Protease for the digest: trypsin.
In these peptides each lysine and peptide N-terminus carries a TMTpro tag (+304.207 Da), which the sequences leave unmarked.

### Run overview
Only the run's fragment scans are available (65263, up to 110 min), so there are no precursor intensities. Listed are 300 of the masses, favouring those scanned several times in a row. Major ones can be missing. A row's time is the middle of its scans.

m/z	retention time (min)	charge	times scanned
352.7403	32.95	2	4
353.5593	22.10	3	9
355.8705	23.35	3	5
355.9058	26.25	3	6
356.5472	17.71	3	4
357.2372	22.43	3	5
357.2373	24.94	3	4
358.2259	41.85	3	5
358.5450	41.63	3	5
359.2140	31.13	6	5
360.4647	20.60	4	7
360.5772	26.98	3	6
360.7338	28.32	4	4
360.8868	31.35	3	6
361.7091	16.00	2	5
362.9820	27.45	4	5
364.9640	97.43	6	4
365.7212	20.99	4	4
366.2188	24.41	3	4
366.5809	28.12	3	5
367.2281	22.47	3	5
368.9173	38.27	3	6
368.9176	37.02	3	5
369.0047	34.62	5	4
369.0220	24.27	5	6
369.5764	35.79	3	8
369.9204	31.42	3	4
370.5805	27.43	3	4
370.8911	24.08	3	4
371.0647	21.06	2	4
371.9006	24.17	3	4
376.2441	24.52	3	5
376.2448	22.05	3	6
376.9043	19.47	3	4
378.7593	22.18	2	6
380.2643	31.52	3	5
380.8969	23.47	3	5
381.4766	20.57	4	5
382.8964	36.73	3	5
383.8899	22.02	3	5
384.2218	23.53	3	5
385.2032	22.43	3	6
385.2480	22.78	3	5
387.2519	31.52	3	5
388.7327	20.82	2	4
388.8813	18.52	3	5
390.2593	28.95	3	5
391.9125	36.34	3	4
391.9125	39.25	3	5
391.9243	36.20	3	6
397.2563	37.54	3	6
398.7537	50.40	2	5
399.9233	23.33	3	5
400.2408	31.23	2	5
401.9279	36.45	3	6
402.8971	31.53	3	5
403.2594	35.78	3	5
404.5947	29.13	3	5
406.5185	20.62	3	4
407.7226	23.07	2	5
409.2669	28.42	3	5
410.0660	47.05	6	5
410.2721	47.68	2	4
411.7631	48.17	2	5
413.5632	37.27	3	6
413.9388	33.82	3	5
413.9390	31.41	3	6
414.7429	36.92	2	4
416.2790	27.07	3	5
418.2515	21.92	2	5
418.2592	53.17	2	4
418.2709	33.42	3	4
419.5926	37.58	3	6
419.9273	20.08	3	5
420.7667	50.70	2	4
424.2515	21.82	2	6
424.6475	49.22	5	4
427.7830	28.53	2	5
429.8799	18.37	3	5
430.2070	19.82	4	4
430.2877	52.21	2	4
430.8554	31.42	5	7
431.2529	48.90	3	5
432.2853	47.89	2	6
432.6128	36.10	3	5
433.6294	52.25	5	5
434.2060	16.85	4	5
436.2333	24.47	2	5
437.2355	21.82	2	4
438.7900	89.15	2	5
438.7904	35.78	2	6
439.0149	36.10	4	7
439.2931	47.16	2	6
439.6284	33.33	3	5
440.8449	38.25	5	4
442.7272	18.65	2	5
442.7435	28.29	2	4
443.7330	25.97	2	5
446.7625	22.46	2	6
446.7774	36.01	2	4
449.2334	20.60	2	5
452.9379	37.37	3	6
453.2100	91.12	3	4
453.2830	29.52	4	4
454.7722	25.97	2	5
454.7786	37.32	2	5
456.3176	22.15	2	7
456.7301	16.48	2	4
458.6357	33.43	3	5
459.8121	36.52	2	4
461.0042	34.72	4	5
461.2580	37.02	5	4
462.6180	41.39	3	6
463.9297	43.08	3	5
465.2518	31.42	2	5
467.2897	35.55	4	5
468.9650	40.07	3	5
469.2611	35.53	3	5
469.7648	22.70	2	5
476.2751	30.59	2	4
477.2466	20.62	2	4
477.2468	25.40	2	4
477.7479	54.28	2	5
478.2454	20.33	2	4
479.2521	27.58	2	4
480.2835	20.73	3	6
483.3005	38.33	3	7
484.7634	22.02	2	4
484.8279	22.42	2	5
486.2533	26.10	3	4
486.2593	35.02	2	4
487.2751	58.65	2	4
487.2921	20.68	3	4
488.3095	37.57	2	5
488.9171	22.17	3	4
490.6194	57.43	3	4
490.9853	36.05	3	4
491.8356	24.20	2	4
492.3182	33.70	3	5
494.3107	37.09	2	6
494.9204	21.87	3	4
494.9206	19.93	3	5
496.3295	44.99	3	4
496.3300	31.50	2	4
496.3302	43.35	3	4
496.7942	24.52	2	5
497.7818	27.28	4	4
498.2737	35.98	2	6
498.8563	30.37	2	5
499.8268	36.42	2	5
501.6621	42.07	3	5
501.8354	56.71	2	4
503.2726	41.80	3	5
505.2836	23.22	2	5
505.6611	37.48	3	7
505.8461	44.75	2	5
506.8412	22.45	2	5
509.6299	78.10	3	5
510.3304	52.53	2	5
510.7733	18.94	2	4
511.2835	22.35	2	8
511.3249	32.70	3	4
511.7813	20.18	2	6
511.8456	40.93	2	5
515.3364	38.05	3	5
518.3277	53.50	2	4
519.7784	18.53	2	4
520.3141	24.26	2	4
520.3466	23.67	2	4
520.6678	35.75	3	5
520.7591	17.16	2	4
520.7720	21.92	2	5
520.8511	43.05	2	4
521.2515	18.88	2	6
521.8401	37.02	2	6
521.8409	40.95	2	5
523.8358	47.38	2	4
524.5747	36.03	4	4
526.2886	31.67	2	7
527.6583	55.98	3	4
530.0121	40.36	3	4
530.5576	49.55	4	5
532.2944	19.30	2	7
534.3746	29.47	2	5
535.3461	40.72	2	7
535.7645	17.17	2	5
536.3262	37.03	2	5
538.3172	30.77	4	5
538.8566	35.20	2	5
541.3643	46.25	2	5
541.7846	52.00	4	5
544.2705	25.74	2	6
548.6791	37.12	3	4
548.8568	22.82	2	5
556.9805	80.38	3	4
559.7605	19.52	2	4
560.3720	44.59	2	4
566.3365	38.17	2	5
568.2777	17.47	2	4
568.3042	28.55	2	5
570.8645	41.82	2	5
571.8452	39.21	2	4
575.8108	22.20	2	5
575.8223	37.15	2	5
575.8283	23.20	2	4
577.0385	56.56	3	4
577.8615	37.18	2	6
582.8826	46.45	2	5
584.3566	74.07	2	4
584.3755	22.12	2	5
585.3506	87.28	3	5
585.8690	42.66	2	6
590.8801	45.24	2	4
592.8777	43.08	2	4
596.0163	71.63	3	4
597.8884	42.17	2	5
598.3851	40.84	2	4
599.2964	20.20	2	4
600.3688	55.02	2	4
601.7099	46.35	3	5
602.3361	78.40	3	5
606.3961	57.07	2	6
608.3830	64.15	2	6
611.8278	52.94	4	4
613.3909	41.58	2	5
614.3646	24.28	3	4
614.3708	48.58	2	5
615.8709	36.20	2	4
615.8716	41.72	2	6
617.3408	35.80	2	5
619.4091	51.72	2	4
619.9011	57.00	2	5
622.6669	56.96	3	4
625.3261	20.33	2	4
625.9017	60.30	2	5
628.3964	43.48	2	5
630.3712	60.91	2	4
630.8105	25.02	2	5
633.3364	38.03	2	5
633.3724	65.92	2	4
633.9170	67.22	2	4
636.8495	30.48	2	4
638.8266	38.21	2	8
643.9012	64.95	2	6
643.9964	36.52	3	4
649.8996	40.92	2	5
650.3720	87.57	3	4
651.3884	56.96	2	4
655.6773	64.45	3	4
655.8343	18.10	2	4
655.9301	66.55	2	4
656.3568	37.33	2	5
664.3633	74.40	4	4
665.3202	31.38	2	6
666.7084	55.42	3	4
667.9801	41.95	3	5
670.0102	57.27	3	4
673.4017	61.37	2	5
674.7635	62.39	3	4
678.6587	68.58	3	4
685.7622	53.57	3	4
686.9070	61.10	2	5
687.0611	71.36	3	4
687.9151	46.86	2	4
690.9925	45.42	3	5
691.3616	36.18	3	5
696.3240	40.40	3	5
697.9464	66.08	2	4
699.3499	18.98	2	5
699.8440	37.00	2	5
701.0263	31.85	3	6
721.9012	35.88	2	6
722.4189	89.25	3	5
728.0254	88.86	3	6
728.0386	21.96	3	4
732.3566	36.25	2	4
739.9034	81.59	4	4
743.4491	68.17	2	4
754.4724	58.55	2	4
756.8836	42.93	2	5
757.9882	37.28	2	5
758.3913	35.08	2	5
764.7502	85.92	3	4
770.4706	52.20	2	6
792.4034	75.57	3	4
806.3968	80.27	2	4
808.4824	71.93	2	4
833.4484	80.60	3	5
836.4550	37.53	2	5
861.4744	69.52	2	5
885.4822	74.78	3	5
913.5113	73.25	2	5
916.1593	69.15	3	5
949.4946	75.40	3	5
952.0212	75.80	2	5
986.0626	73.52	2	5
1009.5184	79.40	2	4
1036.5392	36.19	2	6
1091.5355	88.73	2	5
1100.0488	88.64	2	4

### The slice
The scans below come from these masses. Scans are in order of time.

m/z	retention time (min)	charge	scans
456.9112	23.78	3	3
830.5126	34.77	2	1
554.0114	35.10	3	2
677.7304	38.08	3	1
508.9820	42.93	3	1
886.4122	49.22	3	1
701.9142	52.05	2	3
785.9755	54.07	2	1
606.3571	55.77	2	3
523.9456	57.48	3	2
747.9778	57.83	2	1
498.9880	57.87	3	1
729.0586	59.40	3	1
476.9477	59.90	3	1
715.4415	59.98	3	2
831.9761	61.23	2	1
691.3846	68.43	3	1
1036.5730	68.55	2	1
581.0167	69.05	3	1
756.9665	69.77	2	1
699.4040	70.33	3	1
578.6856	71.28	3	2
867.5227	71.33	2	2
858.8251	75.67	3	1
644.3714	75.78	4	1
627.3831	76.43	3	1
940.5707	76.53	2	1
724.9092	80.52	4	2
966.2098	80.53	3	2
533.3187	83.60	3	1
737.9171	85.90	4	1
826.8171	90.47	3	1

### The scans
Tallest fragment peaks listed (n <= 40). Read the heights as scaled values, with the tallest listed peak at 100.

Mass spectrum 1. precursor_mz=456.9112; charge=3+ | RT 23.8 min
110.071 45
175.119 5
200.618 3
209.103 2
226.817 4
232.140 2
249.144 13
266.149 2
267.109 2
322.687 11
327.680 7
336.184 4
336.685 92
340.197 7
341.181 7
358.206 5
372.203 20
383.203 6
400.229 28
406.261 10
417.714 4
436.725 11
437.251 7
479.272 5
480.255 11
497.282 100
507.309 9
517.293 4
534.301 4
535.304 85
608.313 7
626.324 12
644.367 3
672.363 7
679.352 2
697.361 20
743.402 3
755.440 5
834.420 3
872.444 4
ID: TEHAEPPAGR - 0.99
Assignments: 175.119 [y_1], 232.140 [y_2], 400.229 [y_4], 200.618 [y_4^2], 497.282 [y_5], 249.144 [y_5^2], 626.324 [y_6], 697.361 [y_7], 834.420 [y_8], 417.714 [y_8^2], 406.261 [b_1], 535.304 [b_2], 672.363 [b_3], 336.685 [b_3^2], 743.402 [b_4], 372.203 [b_4^2], 872.444 [b_5], 436.725 [b_5^2], 383.203 [y_4-NH3], 480.255 [y_5-NH3], 608.313 [y_6-H2O], 679.352 [y_7-H2O], 517.293 [b_2-H2O], 327.680 [b_3-H2O^2], 507.309 [a_2], 644.367 [a_3], 209.103 [internal-HA], 266.149 [internal-PPA], 267.109 [internal-EH], 110.071 [immonium H]

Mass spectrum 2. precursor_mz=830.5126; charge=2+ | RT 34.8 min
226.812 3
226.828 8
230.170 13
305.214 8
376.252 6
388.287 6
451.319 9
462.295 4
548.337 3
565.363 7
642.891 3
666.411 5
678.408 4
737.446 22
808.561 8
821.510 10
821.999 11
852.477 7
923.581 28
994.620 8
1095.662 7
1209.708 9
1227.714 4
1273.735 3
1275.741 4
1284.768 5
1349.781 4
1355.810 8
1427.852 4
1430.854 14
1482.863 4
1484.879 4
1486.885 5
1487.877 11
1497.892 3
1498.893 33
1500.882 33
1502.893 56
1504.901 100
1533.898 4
ID: AKDATNK - 0.99
Assignments: 451.319 [y_1], 565.363 [y_2], 666.411 [y_3], 737.446 [y_4], 852.477 [y_5], 1284.768 [y_6], 642.891 [y_6^2], 376.252 [b_1], 808.561 [b_2], 923.581 [b_3], 994.620 [b_4], 1095.662 [b_5], 548.337 [b_5^2], 1209.708 [b_6], 821.510 [prec-H2O^2], 821.999 [prec-NH3^2], 305.214 [tag ion]

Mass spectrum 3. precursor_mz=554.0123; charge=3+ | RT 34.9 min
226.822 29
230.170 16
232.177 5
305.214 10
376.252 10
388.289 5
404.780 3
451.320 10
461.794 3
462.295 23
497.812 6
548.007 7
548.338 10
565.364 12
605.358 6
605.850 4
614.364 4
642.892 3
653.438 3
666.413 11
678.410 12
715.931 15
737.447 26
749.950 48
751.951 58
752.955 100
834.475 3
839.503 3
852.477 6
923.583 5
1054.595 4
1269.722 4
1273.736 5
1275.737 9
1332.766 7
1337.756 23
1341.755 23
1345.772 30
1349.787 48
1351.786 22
The same neutral mass as scan 2, in a different charge state and at about the same time. Shared peaks include that scan's b_3, b_5^2, y_1, y_2, y_3, y_4, y_5 and y_6^2.
ID: AKDATNK - 0.99
Assignments: 451.320 [y_1], 565.364 [y_2], 666.413 [y_3], 737.447 [y_4], 852.477 [y_5], 642.892 [y_6^2], 376.252 [b_1], 404.780 [b_2^2], 923.583 [b_3], 462.295 [b_3^2], 497.812 [b_4^2], 548.338 [b_5^2], 605.358 [b_6^2], 834.475 [y_5-H2O], 548.007 [prec-H2O^3], 305.214 [tag ion]

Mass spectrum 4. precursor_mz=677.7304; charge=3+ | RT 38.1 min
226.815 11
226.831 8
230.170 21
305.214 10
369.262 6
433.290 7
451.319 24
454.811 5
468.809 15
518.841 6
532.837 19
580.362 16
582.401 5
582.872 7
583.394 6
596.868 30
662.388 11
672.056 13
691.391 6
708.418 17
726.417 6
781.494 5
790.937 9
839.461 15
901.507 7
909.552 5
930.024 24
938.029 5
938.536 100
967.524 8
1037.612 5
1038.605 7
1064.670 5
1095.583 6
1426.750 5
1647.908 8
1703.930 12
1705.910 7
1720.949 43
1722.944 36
ID: KQAQQMQEK - 0.99
Assignments: 451.319 [y_1], 580.362 [y_2], 708.418 [y_3], 839.461 [y_4], 967.524 [y_5], 1095.583 [y_6], 369.262 [b_1^2], 433.290 [b_2^2], 468.809 [b_3^2], 1064.670 [b_4], 532.837 [b_4^2], 596.868 [b_5^2], 662.388 [b_6^2], 726.417 [b_7^2], 790.937 [b_8^2], 691.391 [y_3-NH3], 672.056 [prec-NH3^3], 305.214 [tag ion]

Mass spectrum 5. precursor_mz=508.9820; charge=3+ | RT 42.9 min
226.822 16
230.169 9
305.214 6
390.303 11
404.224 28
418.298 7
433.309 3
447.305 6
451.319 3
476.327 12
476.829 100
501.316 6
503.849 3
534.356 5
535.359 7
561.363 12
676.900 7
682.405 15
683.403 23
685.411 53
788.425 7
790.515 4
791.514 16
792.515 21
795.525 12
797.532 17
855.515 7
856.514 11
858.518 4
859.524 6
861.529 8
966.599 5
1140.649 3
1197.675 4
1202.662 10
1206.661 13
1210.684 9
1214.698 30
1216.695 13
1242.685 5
ID: KGVLDQTR - 0.55
Assignments: 404.224 [y_3], 788.425 [y_7], 447.305 [b_3^2], 503.849 [b_4^2], 561.363 [b_5^2], 305.214 [tag ion]

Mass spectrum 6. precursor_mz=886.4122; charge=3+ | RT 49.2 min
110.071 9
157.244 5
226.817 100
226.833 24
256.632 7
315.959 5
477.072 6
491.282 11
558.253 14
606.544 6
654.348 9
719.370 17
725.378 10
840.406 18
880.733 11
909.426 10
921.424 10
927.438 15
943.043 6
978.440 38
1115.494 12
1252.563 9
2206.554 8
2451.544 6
ID: ADYADSLTENGTHGSDSVESAAR - 0.90
Assignments: 719.370 [y_7], 921.424 [y_9], 978.440 [y_10], 1115.494 [y_11], 558.253 [y_11^2], 909.426 [y_18^2], 491.282 [b_2], 654.348 [b_3], 725.378 [b_4], 840.406 [b_5], 927.438 [b_6], 880.733 [prec-NH3^3], 110.071 [immonium H]

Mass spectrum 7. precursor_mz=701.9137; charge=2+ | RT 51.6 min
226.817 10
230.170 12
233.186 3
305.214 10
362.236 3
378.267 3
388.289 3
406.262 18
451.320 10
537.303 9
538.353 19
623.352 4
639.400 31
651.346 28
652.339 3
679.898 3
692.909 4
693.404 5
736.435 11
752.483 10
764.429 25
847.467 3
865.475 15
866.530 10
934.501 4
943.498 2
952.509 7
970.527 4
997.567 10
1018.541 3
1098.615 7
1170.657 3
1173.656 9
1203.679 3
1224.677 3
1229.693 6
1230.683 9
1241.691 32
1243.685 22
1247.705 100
ID: TMNITSK - 0.99
Assignments: 451.320 [y_1], 538.353 [y_2], 639.400 [y_3], 752.483 [y_4], 866.530 [y_5], 997.567 [y_6], 406.262 [b_1], 537.303 [b_2], 651.346 [b_3], 764.429 [b_4], 865.475 [b_5], 952.509 [b_6], 847.467 [b_5-H2O], 934.501 [b_6-H2O], 378.267 [a_1], 623.352 [a_3], 736.435 [a_4], 692.909 [prec-H2O^2], 693.404 [prec-NH3^2], 305.214 [tag ion]

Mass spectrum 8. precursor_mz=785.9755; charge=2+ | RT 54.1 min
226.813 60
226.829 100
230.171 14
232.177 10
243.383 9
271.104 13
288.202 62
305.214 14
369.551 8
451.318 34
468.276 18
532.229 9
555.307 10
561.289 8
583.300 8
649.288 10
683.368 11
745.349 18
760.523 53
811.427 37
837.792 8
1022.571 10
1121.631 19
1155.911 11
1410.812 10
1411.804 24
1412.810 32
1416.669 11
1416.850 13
ID: YSQQPLVK - 0.95
Assignments: 451.318 [y_1], 760.523 [y_4], 468.276 [b_1], 555.307 [b_2], 683.368 [b_3], 811.427 [b_4], 305.214 [tag ion]

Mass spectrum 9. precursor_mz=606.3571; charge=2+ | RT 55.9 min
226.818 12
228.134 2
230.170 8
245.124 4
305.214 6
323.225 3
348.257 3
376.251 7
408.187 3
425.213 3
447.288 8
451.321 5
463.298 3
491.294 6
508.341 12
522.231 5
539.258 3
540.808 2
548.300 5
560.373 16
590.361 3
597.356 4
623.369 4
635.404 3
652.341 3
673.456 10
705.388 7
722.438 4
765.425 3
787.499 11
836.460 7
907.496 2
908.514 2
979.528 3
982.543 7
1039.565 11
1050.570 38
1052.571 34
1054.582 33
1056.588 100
ID: AAILNYSR - 0.99
Assignments: 425.213 [y_3], 539.258 [y_4], 652.341 [y_5], 765.425 [y_6], 836.460 [y_7], 376.251 [b_1], 447.288 [b_2], 560.373 [b_3], 673.456 [b_4], 787.499 [b_5], 245.124 [y_2-NH3], 408.187 [y_3-NH3], 522.231 [y_4-NH3], 348.257 [a_1], 597.356 [prec-H2O^2], 305.214 [tag ion]

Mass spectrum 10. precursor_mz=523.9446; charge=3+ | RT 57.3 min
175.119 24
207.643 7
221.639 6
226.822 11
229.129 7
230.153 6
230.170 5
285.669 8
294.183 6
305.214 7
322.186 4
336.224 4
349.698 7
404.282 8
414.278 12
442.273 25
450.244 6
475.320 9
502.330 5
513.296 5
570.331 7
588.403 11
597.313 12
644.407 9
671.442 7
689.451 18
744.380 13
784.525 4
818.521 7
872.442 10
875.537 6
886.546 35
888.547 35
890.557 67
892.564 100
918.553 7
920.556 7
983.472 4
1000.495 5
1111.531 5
ID: HQQQFFQFR - 0.99
Assignments: 175.119 [y_1], 322.186 [y_2], 450.244 [y_3], 597.313 [y_4], 744.380 [y_5], 872.442 [y_6], 1000.495 [y_7], 442.273 [b_1], 221.639 [b_1^2], 570.331 [b_2], 285.669 [b_2^2], 349.698 [b_3^2], 983.472 [y_7-NH3], 1111.531 [y_8-NH3], 414.278 [a_1], 305.214 [tag ion]

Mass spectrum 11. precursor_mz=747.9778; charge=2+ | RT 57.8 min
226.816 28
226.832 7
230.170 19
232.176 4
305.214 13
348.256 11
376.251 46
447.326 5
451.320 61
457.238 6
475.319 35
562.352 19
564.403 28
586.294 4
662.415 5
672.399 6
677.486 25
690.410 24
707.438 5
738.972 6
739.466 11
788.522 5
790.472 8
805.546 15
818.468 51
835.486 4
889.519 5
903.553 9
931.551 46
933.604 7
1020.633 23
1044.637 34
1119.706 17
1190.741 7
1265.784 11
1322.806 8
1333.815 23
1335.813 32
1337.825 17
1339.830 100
ID: AVSQQLIK - 0.99
Assignments: 451.320 [y_1], 564.403 [y_2], 677.486 [y_3], 805.546 [y_4], 933.604 [y_5], 1020.633 [y_6], 1119.706 [y_7], 376.251 [b_1], 475.319 [b_2], 562.352 [b_3], 690.410 [b_4], 818.468 [b_5], 931.551 [b_6], 1044.637 [b_7], 788.522 [y_4-NH3], 672.399 [b_4-H2O], 348.256 [a_1], 447.326 [a_2], 662.415 [a_4], 790.472 [a_5], 903.553 [a_6], 738.972 [prec-H2O^2], 739.466 [prec-NH3^2], 457.238 [internal-SQQL], 305.214 [tag ion]

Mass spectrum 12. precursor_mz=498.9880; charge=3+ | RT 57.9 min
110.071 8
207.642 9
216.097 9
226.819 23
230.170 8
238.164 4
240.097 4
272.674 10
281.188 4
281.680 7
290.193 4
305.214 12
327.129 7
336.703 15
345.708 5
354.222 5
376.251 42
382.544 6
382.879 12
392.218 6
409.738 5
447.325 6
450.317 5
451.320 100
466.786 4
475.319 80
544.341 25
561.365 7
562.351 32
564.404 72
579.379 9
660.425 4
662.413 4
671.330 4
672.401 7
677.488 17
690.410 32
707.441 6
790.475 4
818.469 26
The same neutral mass as scan 11, at another charge and at about the same time. Recurring here: scan 11's b_1, b_2, b_3, b_4, b_5, y_1, y_2 and y_3.
ID: AVSQQLIK - 0.99
Assignments: 451.320 [y_1], 564.404 [y_2], 677.488 [y_3], 376.251 [b_1], 475.319 [b_2], 562.351 [b_3], 690.410 [b_4], 818.469 [b_5], 544.341 [b_3-H2O], 672.401 [b_4-H2O], 447.325 [a_2], 662.413 [a_4], 790.475 [a_5], 216.097 [internal-SQ], 305.214 [tag ion]

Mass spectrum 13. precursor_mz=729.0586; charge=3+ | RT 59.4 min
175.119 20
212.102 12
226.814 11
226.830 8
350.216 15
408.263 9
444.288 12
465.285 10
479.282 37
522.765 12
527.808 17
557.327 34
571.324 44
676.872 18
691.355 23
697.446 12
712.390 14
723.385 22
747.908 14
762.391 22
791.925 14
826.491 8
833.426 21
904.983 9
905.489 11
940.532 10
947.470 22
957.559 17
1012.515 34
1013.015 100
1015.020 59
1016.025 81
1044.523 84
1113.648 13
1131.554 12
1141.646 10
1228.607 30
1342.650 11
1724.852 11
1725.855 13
ID: RPWVNPSPNAASLNMAR - 0.99
Assignments: 175.119 [y_1], 691.355 [y_6], 762.391 [y_7], 833.426 [y_8], 947.470 [y_9], 1044.523 [y_10], 522.765 [y_10^2], 1131.554 [y_11], 1228.607 [y_12], 1342.650 [y_13], 1724.852 [y_16], 957.559 [b_5], 479.282 [b_5^2], 527.808 [b_6^2], 1141.646 [b_7], 571.324 [b_7^2], 676.872 [b_9^2], 712.390 [b_10^2], 747.908 [b_11^2], 904.983 [b_14^2], 826.491 [b_4-NH3], 940.532 [b_5-NH3], 1113.648 [a_7], 723.385 [prec-NH3^3], 212.102 [internal-NP], 905.489 [b_14^2 iso1], 1725.855 [y_16 iso1]

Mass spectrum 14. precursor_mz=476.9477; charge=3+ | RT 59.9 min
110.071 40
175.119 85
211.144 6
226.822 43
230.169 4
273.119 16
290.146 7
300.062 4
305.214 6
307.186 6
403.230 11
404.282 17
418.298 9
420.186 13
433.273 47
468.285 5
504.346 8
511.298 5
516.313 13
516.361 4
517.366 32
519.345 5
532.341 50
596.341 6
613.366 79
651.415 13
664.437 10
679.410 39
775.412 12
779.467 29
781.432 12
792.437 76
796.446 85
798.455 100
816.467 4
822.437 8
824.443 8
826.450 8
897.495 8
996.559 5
ID: QVFHPLLDR - 0.99
Assignments: 175.119 [y_1], 290.146 [y_2], 403.230 [y_3], 516.313 [y_4], 613.366 [y_5], 307.186 [y_5^2], 897.495 [y_7], 996.559 [y_8], 433.273 [b_1], 532.341 [b_2], 679.410 [b_3], 816.467 [b_4], 273.119 [y_2-NH3], 596.341 [y_5-NH3], 798.455 [b_4-H2O], 504.346 [a_2], 651.415 [a_3], 211.144 [internal-PL], 110.071 [immonium H], 305.214 [tag ion]

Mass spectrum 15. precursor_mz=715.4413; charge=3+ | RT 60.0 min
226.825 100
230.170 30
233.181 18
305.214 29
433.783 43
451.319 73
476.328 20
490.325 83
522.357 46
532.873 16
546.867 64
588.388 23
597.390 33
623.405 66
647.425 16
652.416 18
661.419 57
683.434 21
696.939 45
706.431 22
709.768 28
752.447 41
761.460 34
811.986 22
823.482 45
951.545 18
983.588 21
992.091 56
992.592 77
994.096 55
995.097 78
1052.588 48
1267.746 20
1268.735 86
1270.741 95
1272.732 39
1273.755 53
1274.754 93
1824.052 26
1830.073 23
ID: KELITQAETAK - 0.99
Assignments: 451.319 [y_1], 522.357 [y_2], 623.405 [y_3], 752.447 [y_4], 823.482 [y_5], 951.545 [y_6], 1052.588 [y_7], 433.783 [b_2^2], 490.325 [b_3^2], 546.867 [b_4^2], 597.390 [b_5^2], 661.419 [b_6^2], 696.939 [b_7^2], 761.460 [b_8^2], 811.986 [b_9^2], 588.388 [b_5-H2O^2], 652.416 [b_6-H2O^2], 709.768 [prec-NH3^3], 305.214 [tag ion]

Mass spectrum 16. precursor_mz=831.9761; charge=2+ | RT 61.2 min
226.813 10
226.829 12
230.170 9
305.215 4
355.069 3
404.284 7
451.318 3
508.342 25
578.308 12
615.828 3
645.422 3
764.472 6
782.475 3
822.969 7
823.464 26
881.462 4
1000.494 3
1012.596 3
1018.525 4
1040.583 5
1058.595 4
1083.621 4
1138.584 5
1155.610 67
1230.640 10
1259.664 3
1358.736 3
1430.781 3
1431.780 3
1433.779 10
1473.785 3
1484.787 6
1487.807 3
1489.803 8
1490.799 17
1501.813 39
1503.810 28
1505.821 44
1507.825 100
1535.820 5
ID: VQLHWDEK - 0.65; or VGFRFEDGK - 0.15
Another sequence also explains some of the peaks.
Assignments for the leading candidate: 451.318 [y_1], 881.462 [y_4], 1018.525 [y_5], 1259.664 [y_7], 404.284 [b_1], 645.422 [b_3], 782.475 [b_4], 764.472 [b_4-H2O], 822.969 [prec-H2O^2], 823.464 [prec-NH3^2], 305.215 [tag ion]

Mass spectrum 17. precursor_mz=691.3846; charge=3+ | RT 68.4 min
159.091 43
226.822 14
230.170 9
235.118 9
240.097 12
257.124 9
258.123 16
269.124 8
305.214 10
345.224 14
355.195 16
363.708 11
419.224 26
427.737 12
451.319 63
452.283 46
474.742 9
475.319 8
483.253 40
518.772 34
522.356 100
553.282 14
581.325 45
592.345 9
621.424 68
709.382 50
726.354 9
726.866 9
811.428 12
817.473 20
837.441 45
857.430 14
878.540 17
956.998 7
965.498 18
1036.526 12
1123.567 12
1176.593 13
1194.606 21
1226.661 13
ID: FEQQQASAWAVAK - 0.99
Assignments: 451.319 [y_1], 522.356 [y_2], 621.424 [y_3], 878.540 [y_5], 452.283 [b_1], 581.325 [b_2], 709.382 [b_3], 837.441 [b_4], 965.498 [b_5], 1123.567 [b_7], 1194.606 [b_8], 1176.593 [b_8-H2O], 257.124 [internal-QQ], 258.123 [internal-AW], 159.091 [immonium W], 305.214 [tag ion]

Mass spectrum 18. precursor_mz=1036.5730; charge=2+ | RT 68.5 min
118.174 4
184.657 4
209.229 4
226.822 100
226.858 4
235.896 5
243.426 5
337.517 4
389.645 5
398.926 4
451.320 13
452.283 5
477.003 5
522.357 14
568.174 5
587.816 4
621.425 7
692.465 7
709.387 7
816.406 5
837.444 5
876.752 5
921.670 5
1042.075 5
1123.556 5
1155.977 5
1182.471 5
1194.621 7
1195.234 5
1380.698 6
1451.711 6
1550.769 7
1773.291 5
Same neutral mass as scan 17, at another charge and at about the same time. Recurring here: that scan's b_1, b_3, b_4, b_7, b_8, y_1, y_2 and y_3.
ID: FEQQQASAWAVAK - 0.99
Assignments: 451.320 [y_1], 522.357 [y_2], 621.425 [y_3], 692.465 [y_4], 452.283 [b_1], 709.387 [b_3], 837.444 [b_4], 1123.556 [b_7], 1194.621 [b_8], 1380.698 [b_9], 1451.711 [b_10], 1550.769 [b_11]

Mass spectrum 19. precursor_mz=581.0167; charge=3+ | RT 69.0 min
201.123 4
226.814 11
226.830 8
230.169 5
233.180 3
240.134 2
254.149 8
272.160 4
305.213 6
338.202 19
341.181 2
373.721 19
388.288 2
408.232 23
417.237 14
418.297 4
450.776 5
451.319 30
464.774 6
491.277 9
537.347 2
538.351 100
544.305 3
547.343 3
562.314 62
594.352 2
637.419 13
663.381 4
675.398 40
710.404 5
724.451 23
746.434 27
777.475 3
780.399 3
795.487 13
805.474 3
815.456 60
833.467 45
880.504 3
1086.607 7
ID: GEALASIASVSK - 0.99
Assignments: 451.319 [y_1], 538.351 [y_2], 637.419 [y_3], 724.451 [y_4], 795.487 [y_5], 491.277 [b_2], 562.314 [b_3], 675.398 [b_4], 746.434 [b_5], 833.467 [b_6], 777.475 [y_5-H2O], 544.305 [b_3-H2O], 815.456 [b_6-H2O], 1086.607 [b_9-H2O], 805.474 [a_6], 201.123 [internal-SI], 254.149 [internal-LAS-H2O], 272.160 [internal-LAS], 305.213 [tag ion]

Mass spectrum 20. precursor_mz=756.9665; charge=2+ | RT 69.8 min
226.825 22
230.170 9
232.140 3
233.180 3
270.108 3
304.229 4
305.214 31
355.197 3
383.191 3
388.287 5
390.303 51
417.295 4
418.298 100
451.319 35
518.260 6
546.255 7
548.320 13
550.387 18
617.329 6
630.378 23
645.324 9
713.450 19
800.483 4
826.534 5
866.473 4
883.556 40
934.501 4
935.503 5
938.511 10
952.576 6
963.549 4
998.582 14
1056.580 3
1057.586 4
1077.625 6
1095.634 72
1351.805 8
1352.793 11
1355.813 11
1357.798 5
ID: IPN[Deamidated]GLYVK - 0.99
Assignments: 451.319 [y_1], 550.387 [y_2], 713.450 [y_3], 826.534 [y_4], 883.556 [y_5], 998.582 [y_6], 1095.634 [y_7], 548.320 [y_7^2], 418.298 [b_1], 630.378 [b_3], 800.483 [b_5], 963.549 [b_6], 390.303 [a_1], 270.108 [internal-PN[Deamidated]G], 383.191 [internal-PN[Deamidated]GL], 546.255 [internal-PN[Deamidated]GLY], 645.324 [internal-PN[Deamidated]GLYV], 305.214 [tag ion]

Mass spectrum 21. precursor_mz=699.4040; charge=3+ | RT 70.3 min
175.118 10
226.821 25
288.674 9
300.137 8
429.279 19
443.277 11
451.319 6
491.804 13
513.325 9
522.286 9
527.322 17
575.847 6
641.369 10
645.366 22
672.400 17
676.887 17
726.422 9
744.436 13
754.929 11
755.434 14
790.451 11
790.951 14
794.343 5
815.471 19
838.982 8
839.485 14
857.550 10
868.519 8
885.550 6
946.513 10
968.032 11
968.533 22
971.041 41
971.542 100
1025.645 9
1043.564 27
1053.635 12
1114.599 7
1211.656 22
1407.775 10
ID: DRLPVPAPMAVGAIQTR - 0.99
Assignments: 175.118 [y_1], 645.366 [y_6], 744.436 [y_7], 815.471 [y_8], 946.513 [y_9], 1043.564 [y_10], 522.286 [y_10^2], 1114.599 [y_11], 1211.656 [y_12], 1407.775 [y_14], 838.982 [y_16^2], 288.674 [b_2^2], 885.550 [b_5], 443.277 [b_5^2], 491.804 [b_6^2], 1053.635 [b_7], 527.322 [b_7^2], 575.847 [b_8^2], 641.369 [b_9^2], 676.887 [b_10^2], 726.422 [b_11^2], 754.929 [b_12^2], 790.451 [b_13^2], 672.400 [b_3-NH3], 868.519 [b_5-NH3], 857.550 [a_5], 1025.645 [a_7], 300.137 [internal-APM], 755.434 [b_12^2 iso1], 790.951 [b_13^2 iso1], 839.485 [y_16^2 iso1]

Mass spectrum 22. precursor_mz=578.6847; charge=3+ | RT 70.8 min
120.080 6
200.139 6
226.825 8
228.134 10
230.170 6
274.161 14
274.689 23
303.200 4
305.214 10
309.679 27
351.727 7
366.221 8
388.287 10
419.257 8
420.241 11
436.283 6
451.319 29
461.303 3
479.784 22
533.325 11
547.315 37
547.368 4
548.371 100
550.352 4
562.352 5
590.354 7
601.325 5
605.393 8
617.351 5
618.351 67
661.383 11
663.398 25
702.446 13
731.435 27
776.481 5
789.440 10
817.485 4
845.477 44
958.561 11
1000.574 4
ID: NQALNLIDPK - 0.99
Assignments: 451.319 [y_1], 548.371 [y_2], 274.689 [y_2^2], 663.398 [y_3], 776.481 [y_4], 419.257 [b_1], 547.315 [b_2], 618.351 [b_3], 731.435 [b_4], 845.477 [b_5], 958.561 [b_6], 436.283 [y_5-H2O^2], 601.325 [b_3-NH3], 590.354 [a_3], 817.485 [a_5], 200.139 [internal-LN-CO], 228.134 [internal-LN], 305.214 [tag ion]
Apparently also in the isolation window: DIQQFIEKPPGK/4 at m/z 578.85, with 533.325 [b_2], 605.393 [y_3], 661.383 [b_3], 702.446 [y_4], 789.440 [b_4]

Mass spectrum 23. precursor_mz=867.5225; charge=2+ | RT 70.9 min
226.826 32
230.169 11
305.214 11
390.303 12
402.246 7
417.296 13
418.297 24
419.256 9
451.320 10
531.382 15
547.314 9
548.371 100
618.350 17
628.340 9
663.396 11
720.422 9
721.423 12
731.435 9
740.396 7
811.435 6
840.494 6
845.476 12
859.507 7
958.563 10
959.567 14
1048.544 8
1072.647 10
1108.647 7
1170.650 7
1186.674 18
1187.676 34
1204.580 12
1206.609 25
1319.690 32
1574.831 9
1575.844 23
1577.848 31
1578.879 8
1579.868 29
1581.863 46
The same neutral mass as scan 22, at another charge and at about the same time. The peaks in common include that scan's b_2, b_3, b_4, b_5, b_6, y_1, y_2 and y_3.
ID: NQALNLIDPK - 0.99
Assignments: 451.320 [y_1], 548.371 [y_2], 663.396 [y_3], 419.256 [b_1], 547.314 [b_2], 618.350 [b_3], 731.435 [b_4], 845.476 [b_5], 958.563 [b_6], 1186.674 [b_8], 305.214 [tag ion]

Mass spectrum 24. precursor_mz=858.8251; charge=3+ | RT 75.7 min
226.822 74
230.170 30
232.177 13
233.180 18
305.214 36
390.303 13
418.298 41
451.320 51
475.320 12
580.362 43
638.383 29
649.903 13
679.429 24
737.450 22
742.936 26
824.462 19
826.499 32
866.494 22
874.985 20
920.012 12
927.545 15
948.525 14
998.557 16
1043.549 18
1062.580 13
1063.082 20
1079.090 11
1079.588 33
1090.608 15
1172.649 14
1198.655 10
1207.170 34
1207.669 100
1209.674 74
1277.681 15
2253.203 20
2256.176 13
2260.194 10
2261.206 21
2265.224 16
ID: LGYVEKGEYTFVEK - 0.99
Assignments: 451.320 [y_1], 580.362 [y_2], 679.429 [y_3], 826.499 [y_4], 927.545 [y_5], 1090.608 [y_6], 1079.090 [y_13^2], 418.298 [b_1], 475.320 [b_2], 638.383 [b_3], 737.450 [b_4], 866.494 [b_5], 649.903 [b_6^2], 742.936 [b_8^2], 824.462 [b_9^2], 874.985 [b_10^2], 948.525 [b_11^2], 1062.580 [b_13^2], 390.303 [a_1], 305.214 [tag ion], 1063.082 [b_13^2 iso1]

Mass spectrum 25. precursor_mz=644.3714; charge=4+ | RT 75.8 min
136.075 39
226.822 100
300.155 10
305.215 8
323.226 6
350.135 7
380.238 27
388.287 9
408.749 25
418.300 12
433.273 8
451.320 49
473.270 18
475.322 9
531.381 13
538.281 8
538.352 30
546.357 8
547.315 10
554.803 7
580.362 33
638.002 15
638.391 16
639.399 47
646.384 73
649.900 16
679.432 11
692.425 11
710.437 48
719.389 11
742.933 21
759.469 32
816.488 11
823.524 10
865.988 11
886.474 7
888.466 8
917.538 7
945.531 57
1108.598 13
The same neutral mass as scan 24, at another charge and at about the same time. Shared peaks include that scan's b_1, b_2, b_3, b_6^2, b_8^2, y_1, y_2 and y_3.
ID: LGYVEKGEYTFVEK - 0.99
Assignments: 451.320 [y_1], 580.362 [y_2], 679.432 [y_3], 418.300 [b_1], 475.322 [b_2], 638.391 [b_3], 649.900 [b_6^2], 742.933 [b_8^2], 865.988 [b_10-H2O^2], 350.135 [internal-GEY], 136.075 [immonium Y], 305.215 [tag ion]

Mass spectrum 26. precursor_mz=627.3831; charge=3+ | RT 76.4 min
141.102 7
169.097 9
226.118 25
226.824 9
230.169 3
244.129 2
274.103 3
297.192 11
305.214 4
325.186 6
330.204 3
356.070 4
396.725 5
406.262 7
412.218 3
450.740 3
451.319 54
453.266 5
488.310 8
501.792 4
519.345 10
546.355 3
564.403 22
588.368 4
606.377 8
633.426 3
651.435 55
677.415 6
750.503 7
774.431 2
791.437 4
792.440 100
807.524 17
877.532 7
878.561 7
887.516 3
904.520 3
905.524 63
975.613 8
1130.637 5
ID: TLSADLPAGVSLK - 0.99
Assignments: 451.319 [y_1], 564.403 [y_2], 651.435 [y_3], 750.503 [y_4], 807.524 [y_5], 878.561 [y_6], 975.613 [y_7], 488.310 [y_7^2], 406.262 [b_1], 519.345 [b_2], 606.377 [b_3], 677.415 [b_4], 792.440 [b_5], 905.524 [b_6], 1130.637 [b_9], 633.426 [y_3-H2O], 588.368 [b_3-H2O], 774.431 [b_5-H2O], 887.516 [b_6-H2O], 877.532 [a_6], 141.102 [internal-PA-CO], 169.097 [internal-PA], 226.118 [internal-PAG], 244.129 [internal-GVS], 274.103 [internal-SAD], 325.186 [internal-PAGV], 412.218 [internal-PAGVS], 305.214 [tag ion]

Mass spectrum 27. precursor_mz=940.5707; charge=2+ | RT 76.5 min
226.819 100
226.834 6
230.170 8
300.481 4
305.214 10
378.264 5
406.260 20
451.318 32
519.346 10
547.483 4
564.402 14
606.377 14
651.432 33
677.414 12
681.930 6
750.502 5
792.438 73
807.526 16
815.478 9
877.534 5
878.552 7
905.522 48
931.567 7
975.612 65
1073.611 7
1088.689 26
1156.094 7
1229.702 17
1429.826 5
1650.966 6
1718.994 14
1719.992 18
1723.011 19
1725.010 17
Same neutral mass as scan 26, at another charge and at about the same time. The peaks in common include that scan's b_6, y_1, y_2, y_3, y_4, y_5, y_6 and y_7.
ID: TLSADLPAGVSLK - 0.99
Assignments: 451.318 [y_1], 564.402 [y_2], 651.432 [y_3], 750.502 [y_4], 807.526 [y_5], 878.552 [y_6], 975.612 [y_7], 1088.689 [y_8], 406.260 [b_1], 519.346 [b_2], 606.377 [b_3], 677.414 [b_4], 792.438 [b_5], 905.522 [b_6], 1073.611 [b_8], 1229.702 [b_10], 1429.826 [b_12], 378.264 [a_1], 931.567 [prec-H2O^2], 305.214 [tag ion]

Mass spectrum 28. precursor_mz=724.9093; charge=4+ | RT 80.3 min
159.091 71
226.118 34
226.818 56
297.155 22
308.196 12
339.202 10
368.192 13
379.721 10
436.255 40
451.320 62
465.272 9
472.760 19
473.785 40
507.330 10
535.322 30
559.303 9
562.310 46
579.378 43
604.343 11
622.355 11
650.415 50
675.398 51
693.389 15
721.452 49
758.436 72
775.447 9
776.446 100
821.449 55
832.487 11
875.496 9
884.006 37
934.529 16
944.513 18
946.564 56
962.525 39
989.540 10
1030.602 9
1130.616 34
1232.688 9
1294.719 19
ID: AGEITWPAPPIQVSAQPQAAQK - 0.99
Assignments: 451.320 [y_1], 579.378 [y_2], 650.415 [y_3], 721.452 [y_4], 946.564 [y_6], 473.785 [y_6^2], 1232.688 [y_9], 884.006 [y_14^2], 562.310 [b_3], 675.398 [b_4], 776.446 [b_5], 962.525 [b_6], 1130.616 [b_8], 832.487 [y_5-NH3], 465.272 [y_6-NH3^2], 875.496 [y_14-NH3^2], 758.436 [b_5-H2O], 944.513 [b_6-H2O], 934.529 [a_6], 226.118 [internal-QP], 297.155 [internal-AQP], 308.196 [internal-PPI], 339.202 [internal-PIQ], 368.192 [internal-PQAA], 436.255 [internal-PPIQ], 535.322 [internal-PPIQV], 604.343 [internal-PAPPIQ], 622.355 [internal-PPIQVS], 159.091 [immonium W]

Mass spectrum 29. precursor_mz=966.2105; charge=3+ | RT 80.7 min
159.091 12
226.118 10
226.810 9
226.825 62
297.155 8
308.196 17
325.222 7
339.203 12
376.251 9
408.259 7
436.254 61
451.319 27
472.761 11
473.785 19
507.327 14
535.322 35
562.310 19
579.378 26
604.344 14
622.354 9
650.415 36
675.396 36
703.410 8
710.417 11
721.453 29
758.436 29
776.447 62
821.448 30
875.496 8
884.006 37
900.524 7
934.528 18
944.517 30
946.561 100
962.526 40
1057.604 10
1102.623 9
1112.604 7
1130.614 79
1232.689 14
The same neutral mass as scan 28, at another charge and at about the same time. Recurring here: scan 28's y_1, y_2, y_3, y_4, y_6, y_6^2, y_9 and y_14^2.
ID: AGEITWPAPPIQVSAQPQAAQK - 0.99
Assignments: 451.319 [y_1], 579.378 [y_2], 650.415 [y_3], 721.453 [y_4], 946.561 [y_6], 473.785 [y_6^2], 1232.689 [y_9], 884.006 [y_14^2], 376.251 [b_1], 562.310 [b_3], 675.396 [b_4], 776.447 [b_5], 962.526 [b_6], 1130.614 [b_8], 1057.604 [y_7-NH3], 875.496 [y_14-NH3^2], 758.436 [b_5-H2O], 944.517 [b_6-H2O], 1112.604 [b_8-H2O], 934.528 [a_6], 1102.623 [a_8], 226.118 [internal-QP], 297.155 [internal-AQP], 308.196 [internal-PPI], 339.203 [internal-PIQ], 436.254 [internal-PPIQ], 535.322 [internal-PPIQV], 604.344 [internal-PAPPIQ], 622.354 [internal-PPIQVS], 159.091 [immonium W]

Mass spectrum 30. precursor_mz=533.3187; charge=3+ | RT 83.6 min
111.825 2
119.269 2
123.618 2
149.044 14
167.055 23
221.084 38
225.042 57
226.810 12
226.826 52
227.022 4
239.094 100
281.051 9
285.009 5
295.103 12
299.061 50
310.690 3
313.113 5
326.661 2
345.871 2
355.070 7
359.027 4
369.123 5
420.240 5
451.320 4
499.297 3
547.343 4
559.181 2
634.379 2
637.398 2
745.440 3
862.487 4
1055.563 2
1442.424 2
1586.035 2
ID: LESLDVWK - 0.75
Assignments: 451.320 [y_1], 637.398 [y_2], 547.343 [b_2], 634.379 [b_3], 862.487 [b_5], 310.690 [y_2-NH3^2]

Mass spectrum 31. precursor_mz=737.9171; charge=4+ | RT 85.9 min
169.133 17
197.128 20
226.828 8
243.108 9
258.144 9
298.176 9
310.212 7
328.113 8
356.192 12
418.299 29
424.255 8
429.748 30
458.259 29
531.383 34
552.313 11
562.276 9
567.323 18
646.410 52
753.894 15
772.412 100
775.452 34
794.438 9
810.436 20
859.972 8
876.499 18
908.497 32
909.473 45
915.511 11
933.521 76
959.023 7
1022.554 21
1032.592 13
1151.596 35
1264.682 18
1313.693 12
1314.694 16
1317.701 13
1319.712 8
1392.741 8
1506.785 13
ID: LIDETGVTPVINQIELHPLMQQR - 0.90
Assignments: 562.276 [y_4], 772.412 [y_6], 909.473 [y_7], 1022.554 [y_8], 1151.596 [y_9], 1264.682 [y_10], 1392.741 [y_11], 1506.785 [y_12], 753.894 [y_12^2], 810.436 [y_13^2], 859.972 [y_14^2], 908.497 [y_15^2], 959.023 [y_16^2], 418.299 [b_1], 531.383 [b_2], 646.410 [b_3], 775.452 [b_4], 876.499 [b_5], 933.521 [b_6], 1032.592 [b_7], 915.511 [b_6-H2O], 169.133 [internal-PV-CO], 197.128 [internal-PV], 243.108 [internal-NQ], 258.144 [internal-TGV], 298.176 [internal-VTP], 310.212 [internal-PVI], 356.192 [internal-INQ], 424.255 [internal-PVIN], 552.313 [internal-PVINQ]

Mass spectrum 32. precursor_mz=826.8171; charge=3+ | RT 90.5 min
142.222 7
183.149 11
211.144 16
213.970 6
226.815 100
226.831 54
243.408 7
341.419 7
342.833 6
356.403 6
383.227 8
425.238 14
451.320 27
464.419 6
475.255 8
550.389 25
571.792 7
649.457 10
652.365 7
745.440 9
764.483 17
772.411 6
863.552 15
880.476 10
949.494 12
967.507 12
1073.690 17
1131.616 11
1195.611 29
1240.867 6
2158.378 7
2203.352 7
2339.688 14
ID: SM[Oxidation]LLDSVEPLPLVDVVK - 0.99
Assignments: 451.320 [y_1], 550.389 [y_2], 649.457 [y_3], 764.483 [y_4], 863.552 [y_5], 1073.690 [y_7], 652.365 [b_3], 880.476 [b_5], 967.507 [b_6], 1195.611 [b_8], 949.494 [b_6-H2O], 1131.616 [b_8-CH4SO], 425.238 [internal-PLVD]

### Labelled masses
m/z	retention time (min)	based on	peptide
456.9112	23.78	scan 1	TEHAEPPAGR
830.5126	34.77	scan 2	AKDATNK
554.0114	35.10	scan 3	AKDATNK
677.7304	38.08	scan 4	KQAQQMQEK
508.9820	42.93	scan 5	KGVLDQTR (uncertain)
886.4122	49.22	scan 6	ADYADSLTENGTHGSDSVESAAR
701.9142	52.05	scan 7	TMNITSK
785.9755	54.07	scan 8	YSQQPLVK
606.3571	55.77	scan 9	AAILNYSR
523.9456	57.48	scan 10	HQQQFFQFR
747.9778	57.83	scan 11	AVSQQLIK
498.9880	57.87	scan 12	AVSQQLIK
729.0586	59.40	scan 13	RPWVNPSPNAASLNMAR
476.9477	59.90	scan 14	QVFHPLLDR
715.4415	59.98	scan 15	KELITQAETAK
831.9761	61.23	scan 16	VQLHWDEK (uncertain)
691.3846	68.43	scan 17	FEQQQASAWAVAK
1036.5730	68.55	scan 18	FEQQQASAWAVAK
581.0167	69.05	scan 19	GEALASIASVSK
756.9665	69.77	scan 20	IPN[Deamidated]GLYVK
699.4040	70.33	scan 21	DRLPVPAPMAVGAIQTR
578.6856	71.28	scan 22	NQALNLIDPK
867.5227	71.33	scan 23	NQALNLIDPK
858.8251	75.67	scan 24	LGYVEKGEYTFVEK
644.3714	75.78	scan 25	LGYVEKGEYTFVEK
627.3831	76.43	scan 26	TLSADLPAGVSLK
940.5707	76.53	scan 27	TLSADLPAGVSLK
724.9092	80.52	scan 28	AGEITWPAPPIQVSAQPQAAQK
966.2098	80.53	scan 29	AGEITWPAPPIQVSAQPQAAQK
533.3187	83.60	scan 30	LESLDVWK (uncertain)
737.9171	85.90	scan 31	LIDETGVTPVINQIELHPLMQQR
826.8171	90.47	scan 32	SM[Oxidation]LLDSVEPLPLVDVVK